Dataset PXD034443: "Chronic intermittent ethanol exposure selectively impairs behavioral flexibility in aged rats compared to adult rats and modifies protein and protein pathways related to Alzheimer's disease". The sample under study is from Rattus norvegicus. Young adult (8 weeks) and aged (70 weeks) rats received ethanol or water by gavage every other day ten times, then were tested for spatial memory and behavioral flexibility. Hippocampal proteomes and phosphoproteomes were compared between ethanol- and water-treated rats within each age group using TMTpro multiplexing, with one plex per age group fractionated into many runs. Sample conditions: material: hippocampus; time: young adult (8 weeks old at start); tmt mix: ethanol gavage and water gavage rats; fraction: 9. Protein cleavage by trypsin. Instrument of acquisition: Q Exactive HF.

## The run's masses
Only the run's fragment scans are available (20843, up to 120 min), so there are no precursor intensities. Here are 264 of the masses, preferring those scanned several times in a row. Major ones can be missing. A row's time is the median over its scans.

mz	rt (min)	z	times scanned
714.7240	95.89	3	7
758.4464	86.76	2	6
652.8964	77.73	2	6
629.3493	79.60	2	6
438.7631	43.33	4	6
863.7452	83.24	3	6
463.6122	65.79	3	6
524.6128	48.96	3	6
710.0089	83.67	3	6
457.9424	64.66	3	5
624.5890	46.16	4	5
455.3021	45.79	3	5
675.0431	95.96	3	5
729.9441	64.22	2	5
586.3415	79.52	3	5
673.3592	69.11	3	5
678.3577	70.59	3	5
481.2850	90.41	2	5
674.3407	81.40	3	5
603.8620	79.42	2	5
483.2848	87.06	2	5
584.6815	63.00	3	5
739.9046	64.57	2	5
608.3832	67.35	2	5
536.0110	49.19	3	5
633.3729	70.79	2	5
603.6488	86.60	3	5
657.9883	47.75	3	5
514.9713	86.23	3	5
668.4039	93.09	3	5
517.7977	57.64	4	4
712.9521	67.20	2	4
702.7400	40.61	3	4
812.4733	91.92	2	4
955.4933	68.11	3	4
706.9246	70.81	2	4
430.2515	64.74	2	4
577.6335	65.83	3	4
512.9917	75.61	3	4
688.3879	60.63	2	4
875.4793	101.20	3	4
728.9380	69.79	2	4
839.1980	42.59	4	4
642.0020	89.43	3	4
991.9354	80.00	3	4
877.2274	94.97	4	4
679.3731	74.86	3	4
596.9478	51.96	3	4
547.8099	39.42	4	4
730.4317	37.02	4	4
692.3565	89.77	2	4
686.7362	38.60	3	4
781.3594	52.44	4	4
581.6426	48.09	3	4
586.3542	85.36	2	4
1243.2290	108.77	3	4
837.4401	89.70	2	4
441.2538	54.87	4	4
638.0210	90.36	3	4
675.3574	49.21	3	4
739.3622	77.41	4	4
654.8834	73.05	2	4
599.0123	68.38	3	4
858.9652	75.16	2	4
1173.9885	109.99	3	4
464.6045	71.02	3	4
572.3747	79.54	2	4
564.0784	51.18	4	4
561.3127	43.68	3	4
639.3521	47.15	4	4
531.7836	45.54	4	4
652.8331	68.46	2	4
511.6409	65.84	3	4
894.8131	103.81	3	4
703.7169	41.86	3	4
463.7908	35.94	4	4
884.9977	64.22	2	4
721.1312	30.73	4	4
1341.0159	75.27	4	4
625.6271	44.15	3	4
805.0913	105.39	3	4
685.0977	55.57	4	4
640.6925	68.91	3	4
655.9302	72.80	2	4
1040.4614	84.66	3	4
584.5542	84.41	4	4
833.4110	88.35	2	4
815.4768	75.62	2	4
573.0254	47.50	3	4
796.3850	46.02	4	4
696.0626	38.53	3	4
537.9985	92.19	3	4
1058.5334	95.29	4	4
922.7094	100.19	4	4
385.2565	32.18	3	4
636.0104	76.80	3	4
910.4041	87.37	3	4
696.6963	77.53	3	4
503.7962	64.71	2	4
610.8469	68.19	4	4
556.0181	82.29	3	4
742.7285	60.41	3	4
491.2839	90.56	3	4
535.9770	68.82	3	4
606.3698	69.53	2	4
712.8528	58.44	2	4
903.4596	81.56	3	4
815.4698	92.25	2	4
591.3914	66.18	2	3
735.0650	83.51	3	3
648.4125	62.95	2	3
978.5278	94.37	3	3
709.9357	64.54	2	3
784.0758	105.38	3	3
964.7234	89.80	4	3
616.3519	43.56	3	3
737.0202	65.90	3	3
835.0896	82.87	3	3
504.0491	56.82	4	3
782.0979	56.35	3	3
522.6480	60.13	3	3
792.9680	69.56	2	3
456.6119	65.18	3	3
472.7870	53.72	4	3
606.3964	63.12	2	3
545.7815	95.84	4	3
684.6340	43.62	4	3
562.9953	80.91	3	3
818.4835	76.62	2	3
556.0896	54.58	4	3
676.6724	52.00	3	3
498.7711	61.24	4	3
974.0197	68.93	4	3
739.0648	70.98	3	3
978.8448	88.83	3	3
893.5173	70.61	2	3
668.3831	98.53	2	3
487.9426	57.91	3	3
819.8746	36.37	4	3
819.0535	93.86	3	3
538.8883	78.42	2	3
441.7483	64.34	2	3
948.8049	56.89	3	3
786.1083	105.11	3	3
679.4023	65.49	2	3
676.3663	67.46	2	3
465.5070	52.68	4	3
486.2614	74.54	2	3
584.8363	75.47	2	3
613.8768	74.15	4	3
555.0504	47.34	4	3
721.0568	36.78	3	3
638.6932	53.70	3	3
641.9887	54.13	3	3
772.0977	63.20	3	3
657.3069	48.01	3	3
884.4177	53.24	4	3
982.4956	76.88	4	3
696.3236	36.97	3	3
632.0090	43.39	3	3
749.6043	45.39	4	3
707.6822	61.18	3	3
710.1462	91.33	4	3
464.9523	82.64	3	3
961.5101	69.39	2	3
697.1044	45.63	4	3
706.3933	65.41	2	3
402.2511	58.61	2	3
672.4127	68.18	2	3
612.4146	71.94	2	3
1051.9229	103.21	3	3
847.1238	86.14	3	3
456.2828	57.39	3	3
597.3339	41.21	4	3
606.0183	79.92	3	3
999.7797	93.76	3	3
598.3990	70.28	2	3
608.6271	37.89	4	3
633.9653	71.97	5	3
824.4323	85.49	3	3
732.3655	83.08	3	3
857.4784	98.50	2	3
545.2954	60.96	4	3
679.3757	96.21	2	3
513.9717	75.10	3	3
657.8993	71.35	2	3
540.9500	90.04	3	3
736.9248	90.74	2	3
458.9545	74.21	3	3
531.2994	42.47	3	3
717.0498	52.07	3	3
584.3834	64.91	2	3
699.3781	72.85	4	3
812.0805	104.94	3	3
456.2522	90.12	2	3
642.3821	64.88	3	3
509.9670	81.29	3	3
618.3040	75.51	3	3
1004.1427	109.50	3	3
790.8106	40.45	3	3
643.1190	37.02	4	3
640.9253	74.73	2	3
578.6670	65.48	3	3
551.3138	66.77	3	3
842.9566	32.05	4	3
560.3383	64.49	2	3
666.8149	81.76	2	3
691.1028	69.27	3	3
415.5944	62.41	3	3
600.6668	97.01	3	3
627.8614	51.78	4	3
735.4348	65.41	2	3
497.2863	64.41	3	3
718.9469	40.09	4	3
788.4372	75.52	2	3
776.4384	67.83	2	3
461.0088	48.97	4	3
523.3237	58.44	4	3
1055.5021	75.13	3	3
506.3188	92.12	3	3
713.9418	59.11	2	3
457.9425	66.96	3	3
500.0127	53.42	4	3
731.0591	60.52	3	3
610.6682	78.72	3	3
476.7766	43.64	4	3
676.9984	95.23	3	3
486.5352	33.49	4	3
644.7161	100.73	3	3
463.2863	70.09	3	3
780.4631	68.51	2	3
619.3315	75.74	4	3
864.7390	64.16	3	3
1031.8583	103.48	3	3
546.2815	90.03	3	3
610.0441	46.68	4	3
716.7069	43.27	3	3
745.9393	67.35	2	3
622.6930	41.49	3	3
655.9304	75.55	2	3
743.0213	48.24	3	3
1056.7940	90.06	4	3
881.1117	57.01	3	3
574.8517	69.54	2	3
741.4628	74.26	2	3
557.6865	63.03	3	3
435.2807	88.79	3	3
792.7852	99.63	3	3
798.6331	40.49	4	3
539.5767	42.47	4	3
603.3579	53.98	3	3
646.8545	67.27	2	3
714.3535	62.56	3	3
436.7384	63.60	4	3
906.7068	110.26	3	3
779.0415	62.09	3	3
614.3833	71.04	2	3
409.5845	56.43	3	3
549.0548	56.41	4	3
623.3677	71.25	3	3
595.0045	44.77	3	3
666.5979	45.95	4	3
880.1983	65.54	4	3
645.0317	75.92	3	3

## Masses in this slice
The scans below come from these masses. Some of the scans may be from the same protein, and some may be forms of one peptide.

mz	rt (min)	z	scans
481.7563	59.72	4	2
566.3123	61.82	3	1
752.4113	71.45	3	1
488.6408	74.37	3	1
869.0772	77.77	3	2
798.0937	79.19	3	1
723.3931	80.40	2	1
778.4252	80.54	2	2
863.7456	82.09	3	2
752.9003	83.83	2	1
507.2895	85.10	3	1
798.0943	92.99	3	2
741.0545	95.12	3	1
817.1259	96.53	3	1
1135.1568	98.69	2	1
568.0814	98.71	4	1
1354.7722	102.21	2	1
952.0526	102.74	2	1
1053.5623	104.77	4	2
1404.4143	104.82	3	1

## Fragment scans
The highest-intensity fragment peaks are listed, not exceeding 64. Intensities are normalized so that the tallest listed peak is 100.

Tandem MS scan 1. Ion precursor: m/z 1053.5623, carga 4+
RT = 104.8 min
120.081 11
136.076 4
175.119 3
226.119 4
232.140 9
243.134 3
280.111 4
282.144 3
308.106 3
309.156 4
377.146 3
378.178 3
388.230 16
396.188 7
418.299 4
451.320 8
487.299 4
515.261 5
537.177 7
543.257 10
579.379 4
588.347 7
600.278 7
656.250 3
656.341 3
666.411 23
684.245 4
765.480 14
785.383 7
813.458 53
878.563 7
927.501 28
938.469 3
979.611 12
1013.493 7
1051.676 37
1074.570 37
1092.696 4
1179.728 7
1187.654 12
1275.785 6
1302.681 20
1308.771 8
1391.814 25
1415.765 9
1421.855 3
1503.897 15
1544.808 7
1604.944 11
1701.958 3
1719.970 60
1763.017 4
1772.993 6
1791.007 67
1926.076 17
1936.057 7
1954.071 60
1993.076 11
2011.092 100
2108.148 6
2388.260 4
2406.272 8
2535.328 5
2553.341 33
Peak identities:
| m/z | ion |
|---|---|
| 120.08 | imm. F |
| 136.08 | imm. Y |
| 175.12 | y1 |
| 232.14 | y2 |
| 282.14 | internal-PPS |
| 388.23 | y4 |
| 396.19 | internal-PPSN |
| 418.30 | b1 |
| 487.30 | y5 |
| 543.26 | internal-PPSNF |
| 588.35 | y6 |
| 656.34 | internal-PPSNFL |
| 813.46 | y8 |
| 927.50 | y9 |
| 1051.68 | b4 |
| 1074.57 | y10 |
| 1187.65 | y11 |
| 1302.68 | y12 |
| 1391.81 | b7 |
| 1415.77 | y13 |
| 1544.81 | y14 |
Suggested sequence: (tmtpro)-LNSK(tmtpro)PQDLTDAYGPPSNFLEIDIFNPQTVGVGR
Posterior probability: 90%
Source protein: RCG36369, isoform CRA_b (rCG_36369, A6IQ98)

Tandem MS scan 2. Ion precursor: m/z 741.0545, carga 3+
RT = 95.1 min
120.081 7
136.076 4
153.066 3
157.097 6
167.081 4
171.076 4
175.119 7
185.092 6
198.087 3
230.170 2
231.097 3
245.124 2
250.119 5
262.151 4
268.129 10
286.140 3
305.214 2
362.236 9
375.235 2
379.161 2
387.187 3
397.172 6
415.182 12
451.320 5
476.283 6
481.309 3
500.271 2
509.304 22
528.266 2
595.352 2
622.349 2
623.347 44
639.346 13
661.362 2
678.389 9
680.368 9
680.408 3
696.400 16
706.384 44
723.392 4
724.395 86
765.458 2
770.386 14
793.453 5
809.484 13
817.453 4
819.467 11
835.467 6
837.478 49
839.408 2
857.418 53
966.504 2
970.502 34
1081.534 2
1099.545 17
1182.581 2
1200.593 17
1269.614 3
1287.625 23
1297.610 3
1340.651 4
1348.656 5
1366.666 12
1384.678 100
Peak identities:
| m/z | ion |
|---|---|
| 120.08 | imm. F |
| 136.08 | imm. Y |
| 157.10 | internal-PS-CO |
| 167.08 | internal-PS-H2O |
| 175.12 | y1 |
| 185.09 | internal-PS |
| 231.10 | internal-TE |
| 245.12 | y2-NH3 |
| 262.15 | y2 |
| 268.13 | internal-PST-H2O |
| 286.14 | internal-PST |
| 305.21 | cleaved tag |
| 362.24 | b1 |
| 375.24 | y3 |
| 415.18 | internal-PSTE |
| 476.28 | y4 |
| 481.31 | a2 |
| 509.30 | b2 |
| 528.27 | internal-PSTEI |
| 595.35 | a3 |
| 623.35 | b3 |
| 639.35 | y5 |
| 696.40 | a4 |
| 706.38 | b4-H2O |
| 724.40 | b4 |
| 770.39 | y6 |
| 809.48 | a5 |
| 819.47 | b5-H2O |
| 837.48 | b5 |
| 839.41 | y7-H2O |
| 857.42 | y7 |
| 970.50 | y8 |
| 1081.53 | y9-H2O |
| 1099.55 | y9 |
| 1182.58 | y10-H2O |
| 1200.59 | y10 |
| 1269.61 | y11-H2O |
| 1287.63 | y11 |
| 1366.67 | y12-H2O |
| 1384.68 | y12 |
Suggested sequence: (tmtpro)-GFNTLPSTEISMYTLSR
Posterior probability: 99%
Source protein: Voltage-dependent calcium channel gamma-2 subunit (Cacng2, Q71RJ2)

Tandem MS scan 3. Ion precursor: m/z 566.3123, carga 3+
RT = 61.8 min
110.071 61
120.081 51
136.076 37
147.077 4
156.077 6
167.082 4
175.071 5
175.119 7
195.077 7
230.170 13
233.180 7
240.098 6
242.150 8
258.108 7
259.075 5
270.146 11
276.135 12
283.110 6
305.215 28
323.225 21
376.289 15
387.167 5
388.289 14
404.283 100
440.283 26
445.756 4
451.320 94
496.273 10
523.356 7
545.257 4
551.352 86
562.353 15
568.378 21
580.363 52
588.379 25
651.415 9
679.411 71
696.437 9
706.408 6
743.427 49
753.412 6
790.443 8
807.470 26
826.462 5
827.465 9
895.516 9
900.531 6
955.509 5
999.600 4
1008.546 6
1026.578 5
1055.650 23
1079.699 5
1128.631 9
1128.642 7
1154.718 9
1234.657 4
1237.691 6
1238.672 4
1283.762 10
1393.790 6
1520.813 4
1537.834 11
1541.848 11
Peak identities:
| m/z | ion |
|---|---|
| 120.08 | imm. F |
| 136.08 | imm. Y |
| 276.14 | internal-FQ |
| 305.22 | cleaved tag |
| 376.29 | a1 |
| 404.28 | b1 |
| 451.32 | y1 |
| 523.36 | a2 |
| 551.35 | b2 |
| 562.35 | y2-H2O |
| 580.36 | y2 |
| 651.42 | a3 |
| 679.41 | b3 |
| 743.43 | y3 |
| 790.44 | b4-NH3 |
| 807.47 | b4 |
| 826.46 | y4-CH4SO |
Suggested sequence: (tmtpro)-VFQQM(ox)YEK(tmtpro)
Posterior probability: 99%
Source protein: Isoleucine--tRNA ligase, mitochondrial (Iars2, A0A0G2K261)

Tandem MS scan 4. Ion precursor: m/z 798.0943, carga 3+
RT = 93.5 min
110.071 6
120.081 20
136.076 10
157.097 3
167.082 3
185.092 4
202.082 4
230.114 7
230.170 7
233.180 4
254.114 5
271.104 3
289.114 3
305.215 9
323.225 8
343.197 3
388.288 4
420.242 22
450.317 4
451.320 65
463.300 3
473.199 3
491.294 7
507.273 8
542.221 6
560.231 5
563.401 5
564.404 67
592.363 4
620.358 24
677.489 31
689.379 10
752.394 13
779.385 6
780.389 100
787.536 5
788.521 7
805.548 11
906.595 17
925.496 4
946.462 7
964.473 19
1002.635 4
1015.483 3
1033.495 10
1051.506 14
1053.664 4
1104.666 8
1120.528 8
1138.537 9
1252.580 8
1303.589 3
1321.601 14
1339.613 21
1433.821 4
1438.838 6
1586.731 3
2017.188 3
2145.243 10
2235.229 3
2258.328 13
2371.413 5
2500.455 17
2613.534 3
Peak identities:
| m/z | ion |
|---|---|
| 120.08 | imm. F |
| 157.10 | internal-PS-CO |
| 167.08 | internal-PS-H2O |
| 185.09 | internal-PS |
| 202.08 | internal-SN |
| 230.11 | internal-TQ |
| 271.10 | internal-SSN-H2O |
| 289.11 | internal-SSN |
| 305.22 | cleaved tag |
| 343.20 | internal-TQL |
| 420.24 | b1 |
| 451.32 | y1 |
| 473.20 | internal-PSSSN |
| 507.27 | b2 |
| 560.23 | internal-PSSSNS |
| 564.40 | y2 |
| 592.36 | a3 |
| 620.36 | b3 |
| 677.49 | y3 |
| 752.39 | a4 |
| 780.39 | b4 |
| 787.54 | y4-H2O |
| 788.52 | y4-NH3 |
| 805.55 | y4 |
| 906.60 | y5 |
| 946.46 | b6-H2O |
| 964.47 | b6 |
| 1033.50 | b7-H2O |
| 1051.51 | b7 |
| 1053.66 | y6 |
| 1120.53 | b8-H2O |
| 1138.54 | b8 |
| 1252.58 | b9 |
| 1321.60 | b10-H2O |
| 1339.61 | b10 |
Suggested sequence: (tmtpro)-N(deam)SLC(cam)PSSSNSFTQLLK(tmtpro)
Posterior probability: 99%
Source protein: 26 kDa cell surface protein TAPA-1 (rCG_47614, A6HYA2)

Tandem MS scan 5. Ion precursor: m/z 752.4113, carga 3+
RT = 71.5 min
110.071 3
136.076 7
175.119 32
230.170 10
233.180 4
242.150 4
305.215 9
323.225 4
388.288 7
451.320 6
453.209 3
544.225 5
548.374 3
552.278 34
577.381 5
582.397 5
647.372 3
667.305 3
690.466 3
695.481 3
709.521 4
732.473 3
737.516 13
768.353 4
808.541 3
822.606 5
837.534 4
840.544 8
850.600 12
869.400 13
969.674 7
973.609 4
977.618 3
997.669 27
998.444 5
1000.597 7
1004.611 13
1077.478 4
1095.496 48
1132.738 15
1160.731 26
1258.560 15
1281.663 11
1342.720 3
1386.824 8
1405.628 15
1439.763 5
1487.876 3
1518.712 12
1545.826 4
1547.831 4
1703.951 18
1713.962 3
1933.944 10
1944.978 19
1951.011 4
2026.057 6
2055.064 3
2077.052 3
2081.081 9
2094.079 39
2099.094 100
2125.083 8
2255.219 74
Peak identities:
| m/z | ion |
|---|---|
| 136.08 | imm. Y |
| 175.12 | y1 |
| 305.22 | cleaved tag |
| 453.21 | y3 |
| 544.23 | internal-PETTD |
| 552.28 | y4 |
| 667.31 | y5 |
| 709.52 | a1 |
| 737.52 | b1 |
| 768.35 | y6 |
| 822.61 | a2 |
| 850.60 | b2 |
| 869.40 | y7 |
| 969.67 | a3 |
| 997.67 | b3 |
| 998.44 | y8 |
| 1077.48 | y9-H2O |
| 1095.50 | y9 |
| 1132.74 | a4 |
| 1160.73 | b4 |
| 1258.56 | y10 |
| 1386.82 | b6 |
| 1405.63 | y11 |
| 1487.88 | b7 |
| 1518.71 | y12 |
| 1703.95 | b9 |
| 2255.22 | precursor |
Suggested sequence: (tmtpro)-K(tmtpro)IFYPETTDVYDR
Posterior probability: 99%
Source protein: IQ motif containing GTPase activating protein 2 (Iqgap2, A0A8I6AM38)

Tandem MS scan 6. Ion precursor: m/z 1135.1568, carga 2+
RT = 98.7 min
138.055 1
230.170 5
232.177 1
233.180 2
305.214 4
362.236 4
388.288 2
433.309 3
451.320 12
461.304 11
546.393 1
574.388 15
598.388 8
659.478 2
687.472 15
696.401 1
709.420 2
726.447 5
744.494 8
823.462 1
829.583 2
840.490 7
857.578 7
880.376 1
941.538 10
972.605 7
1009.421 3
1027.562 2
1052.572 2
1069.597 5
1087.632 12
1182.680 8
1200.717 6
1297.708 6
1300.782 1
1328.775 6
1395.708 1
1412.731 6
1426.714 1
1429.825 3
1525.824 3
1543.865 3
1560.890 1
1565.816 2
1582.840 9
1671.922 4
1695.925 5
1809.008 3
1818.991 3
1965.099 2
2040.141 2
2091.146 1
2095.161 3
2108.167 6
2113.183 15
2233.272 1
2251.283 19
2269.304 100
Peak identities:
| m/z | ion |
|---|---|
| 305.21 | cleaved tag |
| 362.24 | b1 |
| 433.31 | a2 |
| 451.32 | y1 |
| 461.30 | b2 |
| 546.39 | a3 |
| 574.39 | b3 |
| 598.39 | y2 |
| 659.48 | a4 |
| 687.47 | b4 |
| 709.42 | y3-NH3 |
| 726.45 | y3 |
| 744.49 | b5 |
| 823.46 | y4-NH3 |
| 829.58 | a6 |
| 840.49 | y4 |
| 857.58 | b6 |
| 941.54 | y5 |
| 972.61 | b7 |
| 1052.57 | y6-NH3 |
| 1069.60 | y6 |
| 1087.63 | b8 |
| 1182.68 | y7 |
| 1200.72 | b9 |
| 1297.71 | y8 |
| 1300.78 | a10 |
| 1328.78 | b10 |
| 1395.71 | y9-NH3 |
| 1412.73 | y9 |
| 1429.83 | b11 |
| 1525.82 | y10 |
| 1543.87 | b12 |
| 1565.82 | y11-NH3 |
| 1582.84 | y11 |
| 1671.92 | b13 |
| 1695.93 | y12 |
| 1809.01 | y13 |
| 1818.99 | b14 |
| 2269.30 | precursor |
Suggested sequence: (tmtpro)-GVLLGIDDLQTNQFK(tmtpro)
Posterior probability: 99%
Source protein: IQ motif containing GTPase activating protein 2 (Iqgap2, A0A8I6AM38)

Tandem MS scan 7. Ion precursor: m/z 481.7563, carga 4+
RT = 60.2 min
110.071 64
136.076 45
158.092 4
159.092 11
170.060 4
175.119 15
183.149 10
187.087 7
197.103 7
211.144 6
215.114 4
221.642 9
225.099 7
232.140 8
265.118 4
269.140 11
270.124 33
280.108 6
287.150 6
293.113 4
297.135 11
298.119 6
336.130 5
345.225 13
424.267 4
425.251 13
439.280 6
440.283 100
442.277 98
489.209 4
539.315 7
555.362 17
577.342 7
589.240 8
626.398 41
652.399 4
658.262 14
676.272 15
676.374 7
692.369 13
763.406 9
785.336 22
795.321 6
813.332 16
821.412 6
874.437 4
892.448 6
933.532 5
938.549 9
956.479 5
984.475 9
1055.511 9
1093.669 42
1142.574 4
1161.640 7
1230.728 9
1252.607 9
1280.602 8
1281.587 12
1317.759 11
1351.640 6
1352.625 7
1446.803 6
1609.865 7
Peak identities:
| m/z | ion |
|---|---|
| 110.07 | imm. H |
| 136.08 | imm. Y |
| 158.09 | y1-NH3 |
| 159.09 | imm. W |
| 175.12 | y1 |
| 183.15 | internal-LP-CO |
| 197.10 | internal-SH-CO |
| 211.14 | internal-LP |
| 215.11 | y2-NH3 |
| 221.64 | y4(2+) |
| 225.10 | internal-SH |
| 232.14 | y2 |
| 265.12 | internal-YE-CO |
| 293.11 | internal-YE |
| 345.23 | y3 |
| 424.27 | y4-H2O |
| 425.25 | y4-NH3 |
| 442.28 | y4 |
| 555.36 | y5 |
| 626.40 | y6 |
| 1280.60 | b7-H2O |
| 1281.59 | b7-NH3 |
| 1351.64 | b8-H2O |
| 1352.63 | b8-NH3 |
Suggested sequence: (tmtpro)-QWYESHYALPLGR
Posterior probability: 99%
Source protein: Small ribosomal subunit protein eS8 (Rps8, P62243)

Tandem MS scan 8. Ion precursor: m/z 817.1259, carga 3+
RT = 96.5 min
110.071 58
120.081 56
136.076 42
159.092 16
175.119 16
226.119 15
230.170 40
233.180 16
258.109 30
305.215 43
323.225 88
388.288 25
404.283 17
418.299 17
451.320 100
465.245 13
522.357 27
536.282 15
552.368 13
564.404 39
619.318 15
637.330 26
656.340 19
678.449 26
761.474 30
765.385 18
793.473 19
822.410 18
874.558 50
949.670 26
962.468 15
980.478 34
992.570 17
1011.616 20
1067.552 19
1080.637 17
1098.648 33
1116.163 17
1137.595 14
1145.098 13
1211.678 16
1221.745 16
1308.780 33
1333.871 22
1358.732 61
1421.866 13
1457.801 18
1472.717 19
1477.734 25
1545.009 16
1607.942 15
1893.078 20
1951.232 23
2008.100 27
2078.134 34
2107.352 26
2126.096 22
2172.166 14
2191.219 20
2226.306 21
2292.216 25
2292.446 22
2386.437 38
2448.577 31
Peak identities:
| m/z | ion |
|---|---|
| 110.07 | imm. H |
| 305.22 | cleaved tag |
| 418.30 | b1 |
| 451.32 | y1 |
| 522.36 | y2 |
| 678.45 | y4 |
| 761.47 | b4 |
| 793.47 | y5 |
| 874.56 | b5 |
| 992.57 | y7 |
| 1011.62 | b6 |
| 1080.64 | b7-H2O |
| 1098.65 | b7 |
| 1211.68 | b8-H2O |
| 1358.73 | b9 |
| 1457.80 | b10 |
Suggested sequence: (tmtpro)-LETLLHSMEVAQN(deam)GVAK(tmtpro)
Posterior probability: 99%
Source protein: Syntaphilin (Snph, B5DF41)

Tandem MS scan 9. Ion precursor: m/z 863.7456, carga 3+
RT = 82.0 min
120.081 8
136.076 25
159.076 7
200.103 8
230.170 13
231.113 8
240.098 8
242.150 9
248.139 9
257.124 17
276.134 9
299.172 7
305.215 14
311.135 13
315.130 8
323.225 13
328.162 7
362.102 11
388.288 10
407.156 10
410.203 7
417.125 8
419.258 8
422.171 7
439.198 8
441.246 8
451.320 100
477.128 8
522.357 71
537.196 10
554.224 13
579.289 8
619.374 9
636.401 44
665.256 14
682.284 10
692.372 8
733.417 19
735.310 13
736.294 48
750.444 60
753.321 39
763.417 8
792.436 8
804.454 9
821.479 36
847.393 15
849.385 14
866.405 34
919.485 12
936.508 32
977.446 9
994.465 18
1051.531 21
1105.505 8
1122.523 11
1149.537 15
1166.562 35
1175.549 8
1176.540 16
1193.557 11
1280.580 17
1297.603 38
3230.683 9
Peak identities:
| m/z | ion |
|---|---|
| 120.08 | imm. F |
| 136.08 | imm. Y |
| 200.10 | internal-QA |
| 242.15 | internal-LQ |
| 248.14 | a2 |
| 257.12 | internal-QQ |
| 276.13 | b2 |
| 299.17 | internal-QAV |
| 305.22 | cleaved tag |
| 315.13 | internal-DQA |
| 328.16 | internal-QQA |
| 362.10 | internal-MDD |
| 407.16 | internal-YDQ |
| 417.13 | internal-DDDA |
| 422.17 | b3-NH3 |
| 439.20 | b3 |
| 441.25 | internal-QALQ |
| 451.32 | y1 |
| 477.13 | internal-MDDD |
| 522.36 | y2 |
| 537.20 | b4-NH3 |
| 554.22 | b4 |
| 619.37 | y3-NH3 |
| 636.40 | y3 |
| 665.26 | b5-NH3 |
| 682.28 | b5 |
| 733.42 | y4-NH3 |
| 735.31 | b6-H2O |
| 736.29 | b6-NH3 |
| 750.44 | y4 |
| 753.32 | b6 |
| 804.45 | y5-NH3 |
| 821.48 | y5 |
| 849.39 | b7-NH3 |
| 866.41 | b7 |
| 919.49 | y6-NH3 |
| 936.51 | y6 |
| 977.45 | b8-NH3 |
| 994.47 | b8 |
| 1051.53 | y7 |
| 1105.51 | b9-NH3 |
| 1122.52 | b9 |
| 1149.54 | y8-NH3 |
| 1166.56 | y8 |
| 1175.55 | b10-H2O |
| 1176.54 | b10-NH3 |
| 1193.56 | b10 |
| 1280.58 | y9-NH3 |
| 1297.60 | y9 |
Suggested sequence: QFYDQALQQAVMDDDANNAK(tmtpro)
Posterior probability: 99%
Source protein: 26 kDa cell surface protein TAPA-1 (rCG_47614, A6HYA2)

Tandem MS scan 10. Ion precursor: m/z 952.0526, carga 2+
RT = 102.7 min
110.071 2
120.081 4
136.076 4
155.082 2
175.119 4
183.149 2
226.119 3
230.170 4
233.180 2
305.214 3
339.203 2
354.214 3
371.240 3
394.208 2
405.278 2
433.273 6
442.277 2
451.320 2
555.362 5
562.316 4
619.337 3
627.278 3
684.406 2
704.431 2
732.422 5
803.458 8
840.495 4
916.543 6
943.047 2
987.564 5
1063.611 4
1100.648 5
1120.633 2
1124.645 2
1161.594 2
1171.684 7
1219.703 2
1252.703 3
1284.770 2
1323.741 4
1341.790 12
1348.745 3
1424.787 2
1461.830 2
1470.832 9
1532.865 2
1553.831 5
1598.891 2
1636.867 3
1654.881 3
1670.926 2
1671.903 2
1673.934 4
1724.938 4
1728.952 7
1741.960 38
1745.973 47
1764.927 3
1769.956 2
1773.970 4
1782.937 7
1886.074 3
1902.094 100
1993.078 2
Peak identities:
| m/z | ion |
|---|---|
| 120.08 | imm. F |
| 175.12 | y1 |
| 305.21 | cleaved tag |
| 354.21 | y3-NH3 |
| 371.24 | y3 |
| 405.28 | a1 |
| 433.27 | b1 |
| 442.28 | y4 |
| 555.36 | y5 |
| 562.32 | b2 |
| 619.34 | b3 |
| 684.41 | y6 |
| 704.43 | a4 |
| 732.42 | b4 |
| 803.46 | b5 |
| 840.50 | y8 |
| 916.54 | b6 |
| 943.05 | precursor-H2O(2+) |
| 987.56 | y9 |
| 1063.61 | b7 |
| 1100.65 | y10 |
| 1120.63 | b8 |
| 1171.68 | y11 |
| 1219.70 | b9 |
| 1284.77 | y12 |
| 1341.79 | y13 |
| 1348.75 | b10 |
| 1461.83 | b11 |
| 1470.83 | y14 |
| 1532.87 | b12 |
Suggested sequence: (tmtpro)-QEGLALFGVELAPVR
Posterior probability: 99%
Source protein: Pre-B-cell leukemia transcription factor-interacting protein 1 (Pbxip1, A2VD12)

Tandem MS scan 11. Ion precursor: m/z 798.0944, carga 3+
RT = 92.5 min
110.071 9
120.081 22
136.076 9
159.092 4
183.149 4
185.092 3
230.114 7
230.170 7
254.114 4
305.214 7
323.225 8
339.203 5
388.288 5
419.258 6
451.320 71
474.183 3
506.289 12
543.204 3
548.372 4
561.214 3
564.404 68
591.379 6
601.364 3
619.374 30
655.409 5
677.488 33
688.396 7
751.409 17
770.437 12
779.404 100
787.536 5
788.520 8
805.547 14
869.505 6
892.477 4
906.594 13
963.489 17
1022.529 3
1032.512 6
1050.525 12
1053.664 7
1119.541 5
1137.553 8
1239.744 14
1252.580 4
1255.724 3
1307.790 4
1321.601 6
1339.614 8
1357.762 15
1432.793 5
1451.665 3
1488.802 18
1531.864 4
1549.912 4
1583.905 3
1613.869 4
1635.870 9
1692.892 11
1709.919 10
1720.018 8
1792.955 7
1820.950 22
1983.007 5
The same precursor as scan 4. A modification may sit on another residue here, which would move the fragments between the two sites. Shared peaks include that scan's b9, b10, y1, y2, y3, y4, y5 and y6.
Peak identities:
| m/z | ion |
|---|---|
| 120.08 | imm. F |
| 185.09 | internal-PS |
| 230.11 | internal-TQ |
| 305.21 | cleaved tag |
| 419.26 | b1 |
| 451.32 | y1 |
| 474.18 | internal-PSSSN(deam) |
| 506.29 | b2 |
| 561.21 | internal-PSSSN(deam)S |
| 564.40 | y2 |
| 591.38 | a3 |
| 601.36 | b3-H2O |
| 619.37 | b3 |
| 677.49 | y3 |
| 751.41 | a4 |
| 779.40 | b4 |
| 787.54 | y4-H2O |
| 788.52 | y4-NH3 |
| 805.55 | y4 |
| 906.59 | y5 |
| 963.49 | b6 |
| 1022.53 | a7 |
| 1032.51 | b7-H2O |
| 1050.53 | b7 |
| 1053.66 | y6 |
| 1119.54 | b8-H2O |
| 1137.55 | b8 |
| 1252.58 | b9 |
| 1255.72 | y8 |
| 1321.60 | b10-H2O |
| 1339.61 | b10 |
| 1613.87 | y12 |
Suggested sequence: (tmtpro)-NSLC(cam)PSSSN(deam)SFTQLLK(tmtpro)
Posterior probability: 99%
Source protein: 26 kDa cell surface protein TAPA-1 (rCG_47614, A6HYA2)

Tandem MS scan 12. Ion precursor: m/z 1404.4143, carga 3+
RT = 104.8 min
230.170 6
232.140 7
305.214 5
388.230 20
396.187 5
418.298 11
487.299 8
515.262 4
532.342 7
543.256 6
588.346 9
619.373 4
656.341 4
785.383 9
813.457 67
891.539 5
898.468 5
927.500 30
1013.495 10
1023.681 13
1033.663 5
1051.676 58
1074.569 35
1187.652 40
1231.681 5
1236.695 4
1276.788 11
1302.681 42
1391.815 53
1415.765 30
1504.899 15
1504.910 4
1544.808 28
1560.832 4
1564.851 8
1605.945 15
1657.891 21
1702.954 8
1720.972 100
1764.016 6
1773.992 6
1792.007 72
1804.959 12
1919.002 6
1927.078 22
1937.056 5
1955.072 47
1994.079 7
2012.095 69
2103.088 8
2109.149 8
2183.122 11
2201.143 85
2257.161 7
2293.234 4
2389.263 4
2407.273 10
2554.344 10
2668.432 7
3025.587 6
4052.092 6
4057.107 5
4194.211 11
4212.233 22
The same neutral mass as scan 1, in a different charge state and at about the same time. Recurring here: that scan's y6, y8, y9, y10, y11, y12, y13 and y14.
Peak identities:
| m/z | ion |
|---|---|
| 232.14 | y2 |
| 305.21 | cleaved tag |
| 388.23 | y4 |
| 396.19 | internal-PPSN |
| 418.30 | b1 |
| 487.30 | y5 |
| 532.34 | b2 |
| 543.26 | internal-PPSNF |
| 588.35 | y6 |
| 619.37 | b3 |
| 656.34 | internal-PPSNFL |
| 813.46 | y8 |
| 927.50 | y9 |
| 1023.68 | a4 |
| 1033.66 | b4-H2O |
| 1051.68 | b4 |
| 1074.57 | y10 |
| 1187.65 | y11 |
| 1276.79 | b6 |
| 1302.68 | y12 |
| 1391.82 | b7 |
| 1415.77 | y13 |
| 1504.90 | b8 |
| 1544.81 | y14 |
| 1560.83 | b23-NH3(2+) |
| 1605.95 | b9 |
| 1657.89 | y15 |
| 1702.95 | b10-H2O |
| 1720.97 | b10 |
| 1764.02 | a11 |
| 1773.99 | b11-H2O |
| 1792.01 | b11 |
| 1804.96 | y16 |
| 1919.00 | y17 |
| 1927.08 | a12 |
| 1937.06 | b12-H2O |
| 1955.07 | b12 |
| 1994.08 | b13-H2O |
| 2012.10 | b13 |
| 2103.09 | y19 |
| 2109.15 | b14 |
| 2183.12 | y20-NH3 |
| 2257.16 | y21 |
| 2293.23 | b16 |
| 2389.26 | b17-H2O |
| 2407.27 | b17 |
| 2554.34 | b18 |
Suggested sequence: (tmtpro)-LNSK(tmtpro)PQDLTDAYGPPSNFLEIDIFNPQTVGVGR
Posterior probability: 99%
Source protein: RCG36369, isoform CRA_b (rCG_36369, A6IQ98)

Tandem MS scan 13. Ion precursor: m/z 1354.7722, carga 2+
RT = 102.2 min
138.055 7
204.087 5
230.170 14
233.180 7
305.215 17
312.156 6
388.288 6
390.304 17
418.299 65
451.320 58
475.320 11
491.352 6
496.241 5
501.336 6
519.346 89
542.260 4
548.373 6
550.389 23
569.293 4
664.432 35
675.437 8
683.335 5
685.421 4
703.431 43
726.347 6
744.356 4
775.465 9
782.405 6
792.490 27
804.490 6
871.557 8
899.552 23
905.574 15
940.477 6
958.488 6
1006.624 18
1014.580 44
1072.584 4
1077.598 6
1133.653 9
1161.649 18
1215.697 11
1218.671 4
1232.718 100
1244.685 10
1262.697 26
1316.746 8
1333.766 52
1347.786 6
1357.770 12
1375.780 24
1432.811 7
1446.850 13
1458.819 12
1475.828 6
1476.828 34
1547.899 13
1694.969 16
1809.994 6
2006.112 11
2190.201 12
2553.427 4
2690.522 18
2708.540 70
Peak identities:
| m/z | ion |
|---|---|
| 305.22 | cleaved tag |
| 312.16 | internal-PVD |
| 390.30 | a1 |
| 418.30 | b1 |
| 451.32 | y1 |
| 491.35 | a2 |
| 496.24 | internal-PSPVD |
| 501.34 | b2-H2O |
| 519.35 | b2 |
| 550.39 | y2 |
| 569.29 | internal-PETLQ |
| 664.43 | y3 |
| 675.44 | a4 |
| 683.34 | internal-PETLQN |
| 685.42 | b4-H2O |
| 703.43 | b4 |
| 775.47 | y4-NH3 |
| 792.49 | y4 |
| 871.56 | a6 |
| 899.55 | b6 |
| 905.57 | y5 |
| 1006.62 | y6 |
| 1014.58 | b7 |
| 1133.65 | a8 |
| 1161.65 | b8 |
| 1215.70 | y8-NH3 |
| 1232.72 | y8 |
| 1244.69 | b9-H2O |
| 1262.70 | b9 |
| 1316.75 | y9-NH3 |
| 1333.77 | y9 |
| 1347.79 | a10 |
| 1357.77 | b10-H2O |
| 1375.78 | b10 |
| 1446.85 | y10 |
| 1458.82 | b11-H2O |
| 1476.83 | b11 |
| 1547.90 | y11 |
| 1694.97 | y12 |
| 1809.99 | y13 |
| 2006.11 | y15 |
| 2190.20 | y17 |
| 2708.54 | precursor |
Suggested sequence: (tmtpro)-LTPSPVDFTITPETLQNVK(tmtpro)
Posterior probability: 99%
Source protein: Vacuolar protein sorting-associated protein 26C (Vps26c, A0A8I6A9V7)

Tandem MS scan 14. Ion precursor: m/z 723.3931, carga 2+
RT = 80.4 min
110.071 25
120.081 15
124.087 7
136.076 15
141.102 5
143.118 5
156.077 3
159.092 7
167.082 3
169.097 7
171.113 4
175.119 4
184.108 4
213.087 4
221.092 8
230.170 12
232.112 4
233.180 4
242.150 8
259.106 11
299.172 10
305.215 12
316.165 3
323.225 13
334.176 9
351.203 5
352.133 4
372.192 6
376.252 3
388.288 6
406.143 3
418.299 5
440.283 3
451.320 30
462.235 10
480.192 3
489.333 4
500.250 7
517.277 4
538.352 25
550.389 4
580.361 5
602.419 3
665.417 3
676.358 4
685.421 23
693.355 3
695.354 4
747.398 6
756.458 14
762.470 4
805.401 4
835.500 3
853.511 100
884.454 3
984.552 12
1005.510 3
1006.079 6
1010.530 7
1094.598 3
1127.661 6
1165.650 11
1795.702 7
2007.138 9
Peak identities:
| m/z | ion |
|---|---|
| 120.08 | imm. F |
| 136.08 | imm. Y |
| 141.10 | internal-PA-CO |
| 143.12 | internal-GI-CO |
| 169.10 | internal-PA |
| 171.11 | internal-GI |
| 221.09 | b2 |
| 242.15 | internal-IQ |
| 299.17 | internal-GIQ |
| 305.22 | cleaved tag |
| 316.17 | b3-H2O |
| 334.18 | b3 |
| 451.32 | y1 |
| 462.24 | b4 |
| 538.35 | y2 |
| 685.42 | y3 |
| 756.46 | y4 |
| 835.50 | y5-H2O |
| 853.51 | y5 |
| 984.55 | y6 |
| 1094.60 | y7-H2O |
Suggested sequence: YGIQMPAFSK(tmtpro)
Posterior probability: 99%
Source protein: IQ motif containing GTPase activating protein 2 (Iqgap2, A0A8I6AM38)

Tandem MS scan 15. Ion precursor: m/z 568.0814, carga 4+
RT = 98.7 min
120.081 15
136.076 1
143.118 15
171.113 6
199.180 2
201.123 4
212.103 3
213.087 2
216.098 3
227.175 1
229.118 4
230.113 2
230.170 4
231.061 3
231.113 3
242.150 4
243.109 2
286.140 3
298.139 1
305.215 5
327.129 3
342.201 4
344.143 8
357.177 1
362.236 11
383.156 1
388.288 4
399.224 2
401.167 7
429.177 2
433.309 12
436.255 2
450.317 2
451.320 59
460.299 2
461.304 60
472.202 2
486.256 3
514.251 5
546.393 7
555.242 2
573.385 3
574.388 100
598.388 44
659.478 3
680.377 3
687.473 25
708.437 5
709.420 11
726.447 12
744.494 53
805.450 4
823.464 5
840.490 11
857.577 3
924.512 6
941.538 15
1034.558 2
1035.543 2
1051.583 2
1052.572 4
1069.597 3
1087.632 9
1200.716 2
Same neutral mass as scan 6, at another charge and at about the same time. The peaks in common include that scan's b8, b9, y1, y2, y3, y4, y5 and y6.
Peak identities:
| m/z | ion |
|---|---|
| 120.08 | imm. F |
| 143.12 | internal-LG-CO |
| 171.11 | internal-LG |
| 199.18 | internal-LL-CO |
| 201.12 | internal-ID-CO |
| 212.10 | internal-QT-H2O |
| 216.10 | internal-TN |
| 227.18 | internal-LL |
| 229.12 | internal-ID |
| 230.11 | internal-QT |
| 231.06 | internal-DD |
| 242.15 | internal-LQ |
| 243.11 | internal-NQ |
| 286.14 | internal-GID |
| 305.22 | cleaved tag |
| 344.14 | internal-IDD |
| 357.18 | internal-DLQ |
| 362.24 | b1 |
| 399.22 | internal-LGID |
| 401.17 | internal-GIDD |
| 433.31 | a2 |
| 451.32 | y1 |
| 461.30 | b2 |
| 472.20 | internal-DDLQ |
| 546.39 | a3 |
| 574.39 | b3 |
| 598.39 | y2 |
| 659.48 | a4 |
| 687.47 | b4 |
| 708.44 | y3-H2O |
| 709.42 | y3-NH3 |
| 726.45 | y3 |
| 744.49 | b5 |
| 823.46 | y4-NH3 |
| 840.49 | y4 |
| 857.58 | b6 |
| 924.51 | y5-NH3 |
| 941.54 | y5 |
| 1051.58 | y6-H2O |
| 1052.57 | y6-NH3 |
| 1069.60 | y6 |
| 1087.63 | b8 |
| 1200.72 | b9 |
Suggested sequence: (tmtpro)-GVLLGIDDLQTNQFK(tmtpro)
Posterior probability: 99%
Source protein: IQ motif containing GTPase activating protein 2 (Iqgap2, A0A8I6AM38)

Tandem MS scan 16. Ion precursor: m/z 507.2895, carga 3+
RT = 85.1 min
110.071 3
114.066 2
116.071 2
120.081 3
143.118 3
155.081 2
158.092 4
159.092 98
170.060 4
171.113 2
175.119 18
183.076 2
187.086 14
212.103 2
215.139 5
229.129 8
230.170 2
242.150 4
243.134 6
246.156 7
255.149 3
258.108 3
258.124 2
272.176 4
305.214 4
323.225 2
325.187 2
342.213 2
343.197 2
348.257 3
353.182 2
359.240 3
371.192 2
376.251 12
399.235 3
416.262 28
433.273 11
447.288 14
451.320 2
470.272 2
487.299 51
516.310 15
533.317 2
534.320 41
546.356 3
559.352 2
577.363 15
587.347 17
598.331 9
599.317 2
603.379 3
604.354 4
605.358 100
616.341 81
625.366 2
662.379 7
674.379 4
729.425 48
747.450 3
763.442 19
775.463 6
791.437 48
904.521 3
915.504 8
Peak identities:
| m/z | ion |
|---|---|
| 143.12 | internal-GL-CO |
| 158.09 | y1-NH3 |
| 159.09 | imm. W |
| 171.11 | internal-GL |
| 175.12 | y1 |
| 215.14 | internal-LE-CO |
| 229.13 | y2-NH3 |
| 242.15 | internal-AGL |
| 243.13 | internal-LE |
| 246.16 | y2 |
| 258.11 | internal-EAG |
| 258.12 | internal-AW |
| 305.21 | cleaved tag |
| 342.21 | y3-NH3 |
| 348.26 | a1 |
| 359.24 | y3 |
| 371.19 | internal-LEAG |
| 376.25 | b1 |
| 399.24 | y4-NH3 |
| 416.26 | y4 |
| 447.29 | b2 |
| 470.27 | y5-NH3 |
| 487.30 | y5 |
| 516.31 | b3-H2O |
| 534.32 | b3 |
| 577.36 | a4 |
| 587.35 | b4-H2O |
| 598.33 | y6-H2O |
| 599.32 | y6-NH3 |
| 605.36 | b4 |
| 616.34 | y6 |
| 729.43 | y7 |
| 763.44 | a5 |
| 791.44 | b5 |
| 904.52 | b6 |
| 915.50 | y8 |
Suggested sequence: (tmtpro)-AASAWLEAGLAR
Posterior probability: 99%
Source protein: Phosphatidylglycerophosphatase and protein-tyrosine phosphatase 1 (Ptpmt1, P0C089)

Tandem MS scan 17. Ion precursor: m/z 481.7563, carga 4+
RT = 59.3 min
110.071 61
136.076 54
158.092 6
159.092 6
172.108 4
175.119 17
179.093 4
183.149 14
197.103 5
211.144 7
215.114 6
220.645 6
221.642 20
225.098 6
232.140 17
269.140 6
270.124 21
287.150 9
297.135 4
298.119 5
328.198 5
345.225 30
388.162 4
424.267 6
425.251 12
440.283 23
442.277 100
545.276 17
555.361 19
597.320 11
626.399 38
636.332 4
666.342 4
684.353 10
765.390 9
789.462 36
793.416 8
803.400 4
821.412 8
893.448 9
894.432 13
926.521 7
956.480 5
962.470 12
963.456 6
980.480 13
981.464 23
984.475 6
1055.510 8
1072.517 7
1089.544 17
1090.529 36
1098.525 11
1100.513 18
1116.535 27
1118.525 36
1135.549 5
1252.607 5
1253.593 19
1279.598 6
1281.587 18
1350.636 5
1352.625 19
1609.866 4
Same precursor as scan 7. Recurring here: scan 7's y1, y2, y3, y4, y4(2+), y5 and y6.
Peak identities:
| m/z | ion |
|---|---|
| 110.07 | imm. H |
| 136.08 | imm. Y |
| 158.09 | y1-NH3 |
| 159.09 | imm. W |
| 175.12 | y1 |
| 183.15 | internal-LP-CO |
| 197.10 | internal-SH-CO |
| 211.14 | internal-LP |
| 215.11 | y2-NH3 |
| 221.64 | y4(2+) |
| 225.10 | internal-SH |
| 232.14 | y2 |
| 328.20 | y3-NH3 |
| 345.23 | y3 |
| 388.16 | internal-SHY |
| 424.27 | y4-H2O |
| 425.25 | y4-NH3 |
| 442.28 | y4 |
| 555.36 | y5 |
| 626.40 | y6 |
| 765.39 | b3-NH3 |
| 789.46 | y7 |
| 893.45 | b4-H2O |
| 894.43 | b4-NH3 |
| 926.52 | y8 |
| 980.48 | b5-H2O |
| 981.46 | b5-NH3 |
| 1118.53 | b6-NH3 |
| 1135.55 | b6 |
| 1281.59 | b7-NH3 |
| 1352.63 | b8-NH3 |
Suggested sequence: (tmtpro)-QWYESHYALPLGR
Posterior probability: 99%
Source protein: Small ribosomal subunit protein eS8 (Rps8, P62243)

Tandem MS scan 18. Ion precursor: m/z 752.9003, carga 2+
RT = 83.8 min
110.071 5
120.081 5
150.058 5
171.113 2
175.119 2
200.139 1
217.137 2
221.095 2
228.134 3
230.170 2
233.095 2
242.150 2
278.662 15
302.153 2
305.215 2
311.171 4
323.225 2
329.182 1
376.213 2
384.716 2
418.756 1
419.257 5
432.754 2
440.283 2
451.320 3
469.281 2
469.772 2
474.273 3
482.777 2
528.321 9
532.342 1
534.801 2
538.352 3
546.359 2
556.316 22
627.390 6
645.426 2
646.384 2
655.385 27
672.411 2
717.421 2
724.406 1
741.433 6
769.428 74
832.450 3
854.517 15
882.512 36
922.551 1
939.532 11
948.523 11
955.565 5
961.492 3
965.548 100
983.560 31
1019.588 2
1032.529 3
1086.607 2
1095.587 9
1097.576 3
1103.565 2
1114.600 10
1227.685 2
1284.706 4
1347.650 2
Peak identities:
| m/z | ion |
|---|---|
| 110.07 | imm. H |
| 150.06 | y1 |
| 171.11 | internal-LG |
| 200.14 | internal-NL-CO |
| 221.10 | y2 |
| 228.13 | internal-NL |
| 233.10 | internal-TM |
| 242.15 | internal-LGA |
| 302.15 | internal-MLG |
| 305.22 | cleaved tag |
| 311.17 | internal-NLT-H2O |
| 329.18 | internal-NLT |
| 419.26 | b2 |
| 432.75 | b6-H2O(2+) |
| 528.32 | a3 |
| 556.32 | b3 |
| 627.39 | a4 |
| 655.39 | b4 |
| 741.43 | a5 |
| 769.43 | b5 |
| 854.52 | a6 |
| 882.51 | b6 |
| 955.57 | a7 |
| 965.55 | b7-H2O |
| 983.56 | b7 |
| 1086.61 | a8 |
| 1097.58 | b8-NH3 |
| 1114.60 | b8 |
| 1227.69 | b9 |
| 1284.71 | b10 |
Suggested sequence: (tmtpro)-GGHVNLTMLGAM
Posterior probability: 99%
Source protein: Succinyl-CoA:3-ketoacid coenzyme A transferase 1, mitochondrial (Oxct1, B2GV06)

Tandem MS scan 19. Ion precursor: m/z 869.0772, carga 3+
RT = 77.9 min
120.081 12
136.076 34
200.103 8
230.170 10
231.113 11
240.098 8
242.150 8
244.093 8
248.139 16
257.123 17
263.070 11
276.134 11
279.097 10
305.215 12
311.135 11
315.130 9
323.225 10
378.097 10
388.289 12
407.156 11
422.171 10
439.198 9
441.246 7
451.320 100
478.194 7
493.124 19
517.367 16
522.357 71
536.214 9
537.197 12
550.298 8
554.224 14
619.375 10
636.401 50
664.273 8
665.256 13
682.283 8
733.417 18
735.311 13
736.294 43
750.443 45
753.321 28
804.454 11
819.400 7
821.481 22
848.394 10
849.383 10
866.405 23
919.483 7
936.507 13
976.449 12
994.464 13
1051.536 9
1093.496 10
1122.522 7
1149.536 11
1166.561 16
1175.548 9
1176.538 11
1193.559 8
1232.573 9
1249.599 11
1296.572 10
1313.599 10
Relative to scan 9, this peptide measures about 15.99 Da heavier. Recurring here: scan 9's y1, y2, y3, y4, y5, y6, y7 and y8. Moved by the same mass: that scan's y9 to 1313.60.
Peak identities:
| m/z | ion |
|---|---|
| 120.08 | imm. F |
| 136.08 | imm. Y |
| 200.10 | internal-QA |
| 242.15 | internal-LQ |
| 244.09 | internal-DQ |
| 248.14 | a2 |
| 257.12 | internal-QQ |
| 263.07 | internal-M(ox)D |
| 276.13 | b2 |
| 279.10 | internal-YD |
| 305.22 | cleaved tag |
| 315.13 | internal-DQA |
| 378.10 | internal-M(ox)DD |
| 407.16 | internal-YDQ |
| 422.17 | b3-NH3 |
| 439.20 | b3 |
| 441.25 | internal-QALQ |
| 451.32 | y1 |
| 478.19 | internal-YDQA |
| 493.12 | internal-M(ox)DDD |
| 522.36 | y2 |
| 536.21 | b4-H2O |
| 537.20 | b4-NH3 |
| 554.22 | b4 |
| 619.38 | y3-NH3 |
| 636.40 | y3 |
| 664.27 | b5-H2O |
| 665.26 | b5-NH3 |
| 682.28 | b5 |
| 733.42 | y4-NH3 |
| 735.31 | b6-H2O |
| 736.29 | b6-NH3 |
| 750.44 | y4 |
| 753.32 | b6 |
| 804.45 | y5-NH3 |
| 821.48 | y5 |
| 848.39 | b7-H2O |
| 849.38 | b7-NH3 |
| 866.41 | b7 |
| 919.48 | y6-NH3 |
| 936.51 | y6 |
| 976.45 | b8-H2O |
| 994.46 | b8 |
| 1051.54 | y7 |
| 1122.52 | b9 |
| 1149.54 | y8-NH3 |
| 1166.56 | y8 |
| 1175.55 | b10-H2O |
| 1176.54 | b10-NH3 |
| 1193.56 | b10 |
| 1249.60 | y9-CH4SO |
| 1296.57 | y9-NH3 |
| 1313.60 | y9 |
Suggested sequence: QFYDQALQQAVM(ox)DDDANNAK(tmtpro)
Posterior probability: 99%
Source protein: 26 kDa cell surface protein TAPA-1 (rCG_47614, A6HYA2)

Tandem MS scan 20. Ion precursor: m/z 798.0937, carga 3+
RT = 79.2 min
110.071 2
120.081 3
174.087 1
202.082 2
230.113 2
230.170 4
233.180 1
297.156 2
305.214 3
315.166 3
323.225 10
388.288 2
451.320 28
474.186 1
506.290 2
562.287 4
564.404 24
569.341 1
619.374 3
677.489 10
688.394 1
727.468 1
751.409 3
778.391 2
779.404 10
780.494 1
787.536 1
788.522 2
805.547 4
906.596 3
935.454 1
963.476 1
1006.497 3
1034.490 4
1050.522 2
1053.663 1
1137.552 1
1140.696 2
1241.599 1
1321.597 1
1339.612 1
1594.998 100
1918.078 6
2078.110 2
The same precursor as scan 4, but 14 min earlier. A modification may sit on another residue here, which would move the fragments between the two sites. Shared peaks include scan 4's b10, y1, y2, y3, y4, y5 and y6.
Peak identities:
| m/z | ion |
|---|---|
| 120.08 | imm. F |
| 305.21 | cleaved tag |
| 451.32 | y1 |
| 474.19 | internal-PSSSN(deam) |
| 506.29 | b2 |
| 564.40 | y2 |
| 619.37 | b3 |
| 677.49 | y3 |
| 751.41 | a4 |
| 779.40 | b4 |
| 787.54 | y4-H2O |
| 788.52 | y4-NH3 |
| 805.55 | y4 |
| 906.60 | y5 |
| 1050.52 | b7 |
| 1053.66 | y6 |
| 1137.55 | b8 |
| 1140.70 | y7 |
| 1321.60 | b10-H2O |
| 1339.61 | b10 |
Suggested sequence: (tmtpro)-NSLC(cam)PSSSN(deam)SFTQLLK(tmtpro)
Posterior probability: 99%
Source protein: 26 kDa cell surface protein TAPA-1 (rCG_47614, A6HYA2)

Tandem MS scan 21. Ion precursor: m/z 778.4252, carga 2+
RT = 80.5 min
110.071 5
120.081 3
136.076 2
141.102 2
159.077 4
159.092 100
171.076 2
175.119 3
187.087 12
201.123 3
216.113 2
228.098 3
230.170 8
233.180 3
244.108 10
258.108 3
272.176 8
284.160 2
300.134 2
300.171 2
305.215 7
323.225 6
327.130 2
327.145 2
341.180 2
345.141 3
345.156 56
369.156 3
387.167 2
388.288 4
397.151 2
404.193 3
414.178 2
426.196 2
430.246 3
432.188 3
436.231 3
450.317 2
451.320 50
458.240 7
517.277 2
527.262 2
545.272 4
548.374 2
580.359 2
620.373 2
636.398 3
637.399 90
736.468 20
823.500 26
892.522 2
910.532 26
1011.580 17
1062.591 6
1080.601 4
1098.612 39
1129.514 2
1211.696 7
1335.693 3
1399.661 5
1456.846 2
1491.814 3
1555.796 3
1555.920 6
Peak identities:
| m/z | ion |
|---|---|
| 159.08 | b2 |
| 159.09 | imm. W |
| 201.12 | internal-IS |
| 216.11 | internal-GW-CO |
| 244.11 | internal-GW |
| 272.18 | internal-WI-CO |
| 300.17 | internal-WI |
| 305.22 | cleaved tag |
| 327.15 | b3-H2O |
| 345.16 | b3 |
| 430.25 | a4 |
| 451.32 | y1 |
| 458.24 | b4 |
| 517.28 | a5 |
| 527.26 | b5-H2O |
| 545.27 | b5 |
| 620.37 | y2-NH3 |
| 637.40 | y2 |
| 736.47 | y3 |
| 823.50 | y4 |
| 892.52 | y5-H2O |
| 910.53 | y5 |
| 1011.58 | y6 |
| 1080.60 | y7-H2O |
| 1098.61 | y7 |
| 1211.70 | y8 |
Suggested sequence: TGWISTSSVWK(tmtpro)
Posterior probability: 99%
Source protein: Isoleucine--tRNA ligase, mitochondrial (Iars2, A0A0G2K261)

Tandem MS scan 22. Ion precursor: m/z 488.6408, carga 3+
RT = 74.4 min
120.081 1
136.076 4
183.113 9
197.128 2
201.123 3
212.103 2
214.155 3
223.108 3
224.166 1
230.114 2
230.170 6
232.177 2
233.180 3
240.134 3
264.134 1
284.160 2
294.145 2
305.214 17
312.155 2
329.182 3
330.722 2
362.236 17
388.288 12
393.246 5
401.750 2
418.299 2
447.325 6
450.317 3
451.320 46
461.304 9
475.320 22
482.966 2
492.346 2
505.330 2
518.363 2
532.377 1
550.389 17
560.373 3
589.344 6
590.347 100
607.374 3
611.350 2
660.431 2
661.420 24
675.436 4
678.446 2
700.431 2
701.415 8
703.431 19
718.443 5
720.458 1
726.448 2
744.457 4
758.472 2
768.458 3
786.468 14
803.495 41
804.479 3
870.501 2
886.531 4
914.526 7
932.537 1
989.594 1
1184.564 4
Peak identities: no assignments
Suggested sequence: unassigned

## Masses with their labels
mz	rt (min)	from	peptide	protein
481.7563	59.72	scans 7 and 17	(tmtpro)-QWYESHYALPLGR	Rps8
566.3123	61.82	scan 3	(tmtpro)-VFQQM(ox)YEK(tmtpro)	Iars2
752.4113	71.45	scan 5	(tmtpro)-K(tmtpro)IFYPETTDVYDR	Iqgap2
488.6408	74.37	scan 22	unknown	-
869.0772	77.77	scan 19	QFYDQALQQAVM(ox)DDDANNAK(tmtpro)	26 kDa cell surface protein TAPA-1 (A6HYA2)
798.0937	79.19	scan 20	(tmtpro)-NSLC(cam)PSSSN(deam)SFTQLLK(tmtpro)	26 kDa cell surface protein TAPA-1 (A6HYA2)
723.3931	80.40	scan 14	YGIQMPAFSK(tmtpro)	Iqgap2
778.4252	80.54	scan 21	TGWISTSSVWK(tmtpro)	Iars2
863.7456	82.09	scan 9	QFYDQALQQAVMDDDANNAK(tmtpro)	26 kDa cell surface protein TAPA-1 (A6HYA2)
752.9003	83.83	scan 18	(tmtpro)-GGHVNLTMLGAM	Oxct1
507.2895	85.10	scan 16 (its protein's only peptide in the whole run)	(tmtpro)-AASAWLEAGLAR	Ptpmt1 (rests on one peptide)
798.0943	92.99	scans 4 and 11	(tmtpro)-N(deam)SLC(cam)PSSSNSFTQLLK(tmtpro)	26 kDa cell surface protein TAPA-1 (A6HYA2)
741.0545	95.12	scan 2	(tmtpro)-GFNTLPSTEISMYTLSR	Cacng2
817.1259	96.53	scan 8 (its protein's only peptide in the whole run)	(tmtpro)-LETLLHSMEVAQN(deam)GVAK(tmtpro)	Snph (rests on one peptide)
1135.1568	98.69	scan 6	(tmtpro)-GVLLGIDDLQTNQFK(tmtpro)	Iqgap2
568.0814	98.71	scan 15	(tmtpro)-GVLLGIDDLQTNQFK(tmtpro)	Iqgap2
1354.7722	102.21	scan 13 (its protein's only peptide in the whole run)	(tmtpro)-LTPSPVDFTITPETLQNVK(tmtpro)	Vps26c (rests on one peptide)
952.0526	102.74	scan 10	(tmtpro)-QEGLALFGVELAPVR	Pbxip1
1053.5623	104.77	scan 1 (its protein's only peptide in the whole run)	(tmtpro)-LNSK(tmtpro)PQDLTDAYGPPSNFLEIDIFNPQTVGVGR	RCG36369, isoform CRA_b (A6IQ98) (rests on one peptide)
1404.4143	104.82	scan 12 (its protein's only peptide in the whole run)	(tmtpro)-LNSK(tmtpro)PQDLTDAYGPPSNFLEIDIFNPQTVGVGR	RCG36369, isoform CRA_b (A6IQ98) (rests on one peptide)

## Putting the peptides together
- Scans 3 and 21: 2 peptides of Isoleucine--tRNA ligase, mitochondrial (Iars2, A0A0G2K261). These scans cover residues 226-233 and 861-871 of its 986 residues.
- Scans 4, 9, 11, 19 and 20: 2 peptides of 26 kDa cell surface protein TAPA-1 (rCG_47614, A6HYA2). These scans cover residues 54-73 and 101-116 of its 165 residues.
- Scans 5, 6, 14 and 15: 3 peptides of IQ motif containing GTPase activating protein 2 (Iqgap2, A0A8I6AM38). These scans cover residues 127-139, 189-198 and 1490-1504 of its 1575 residues.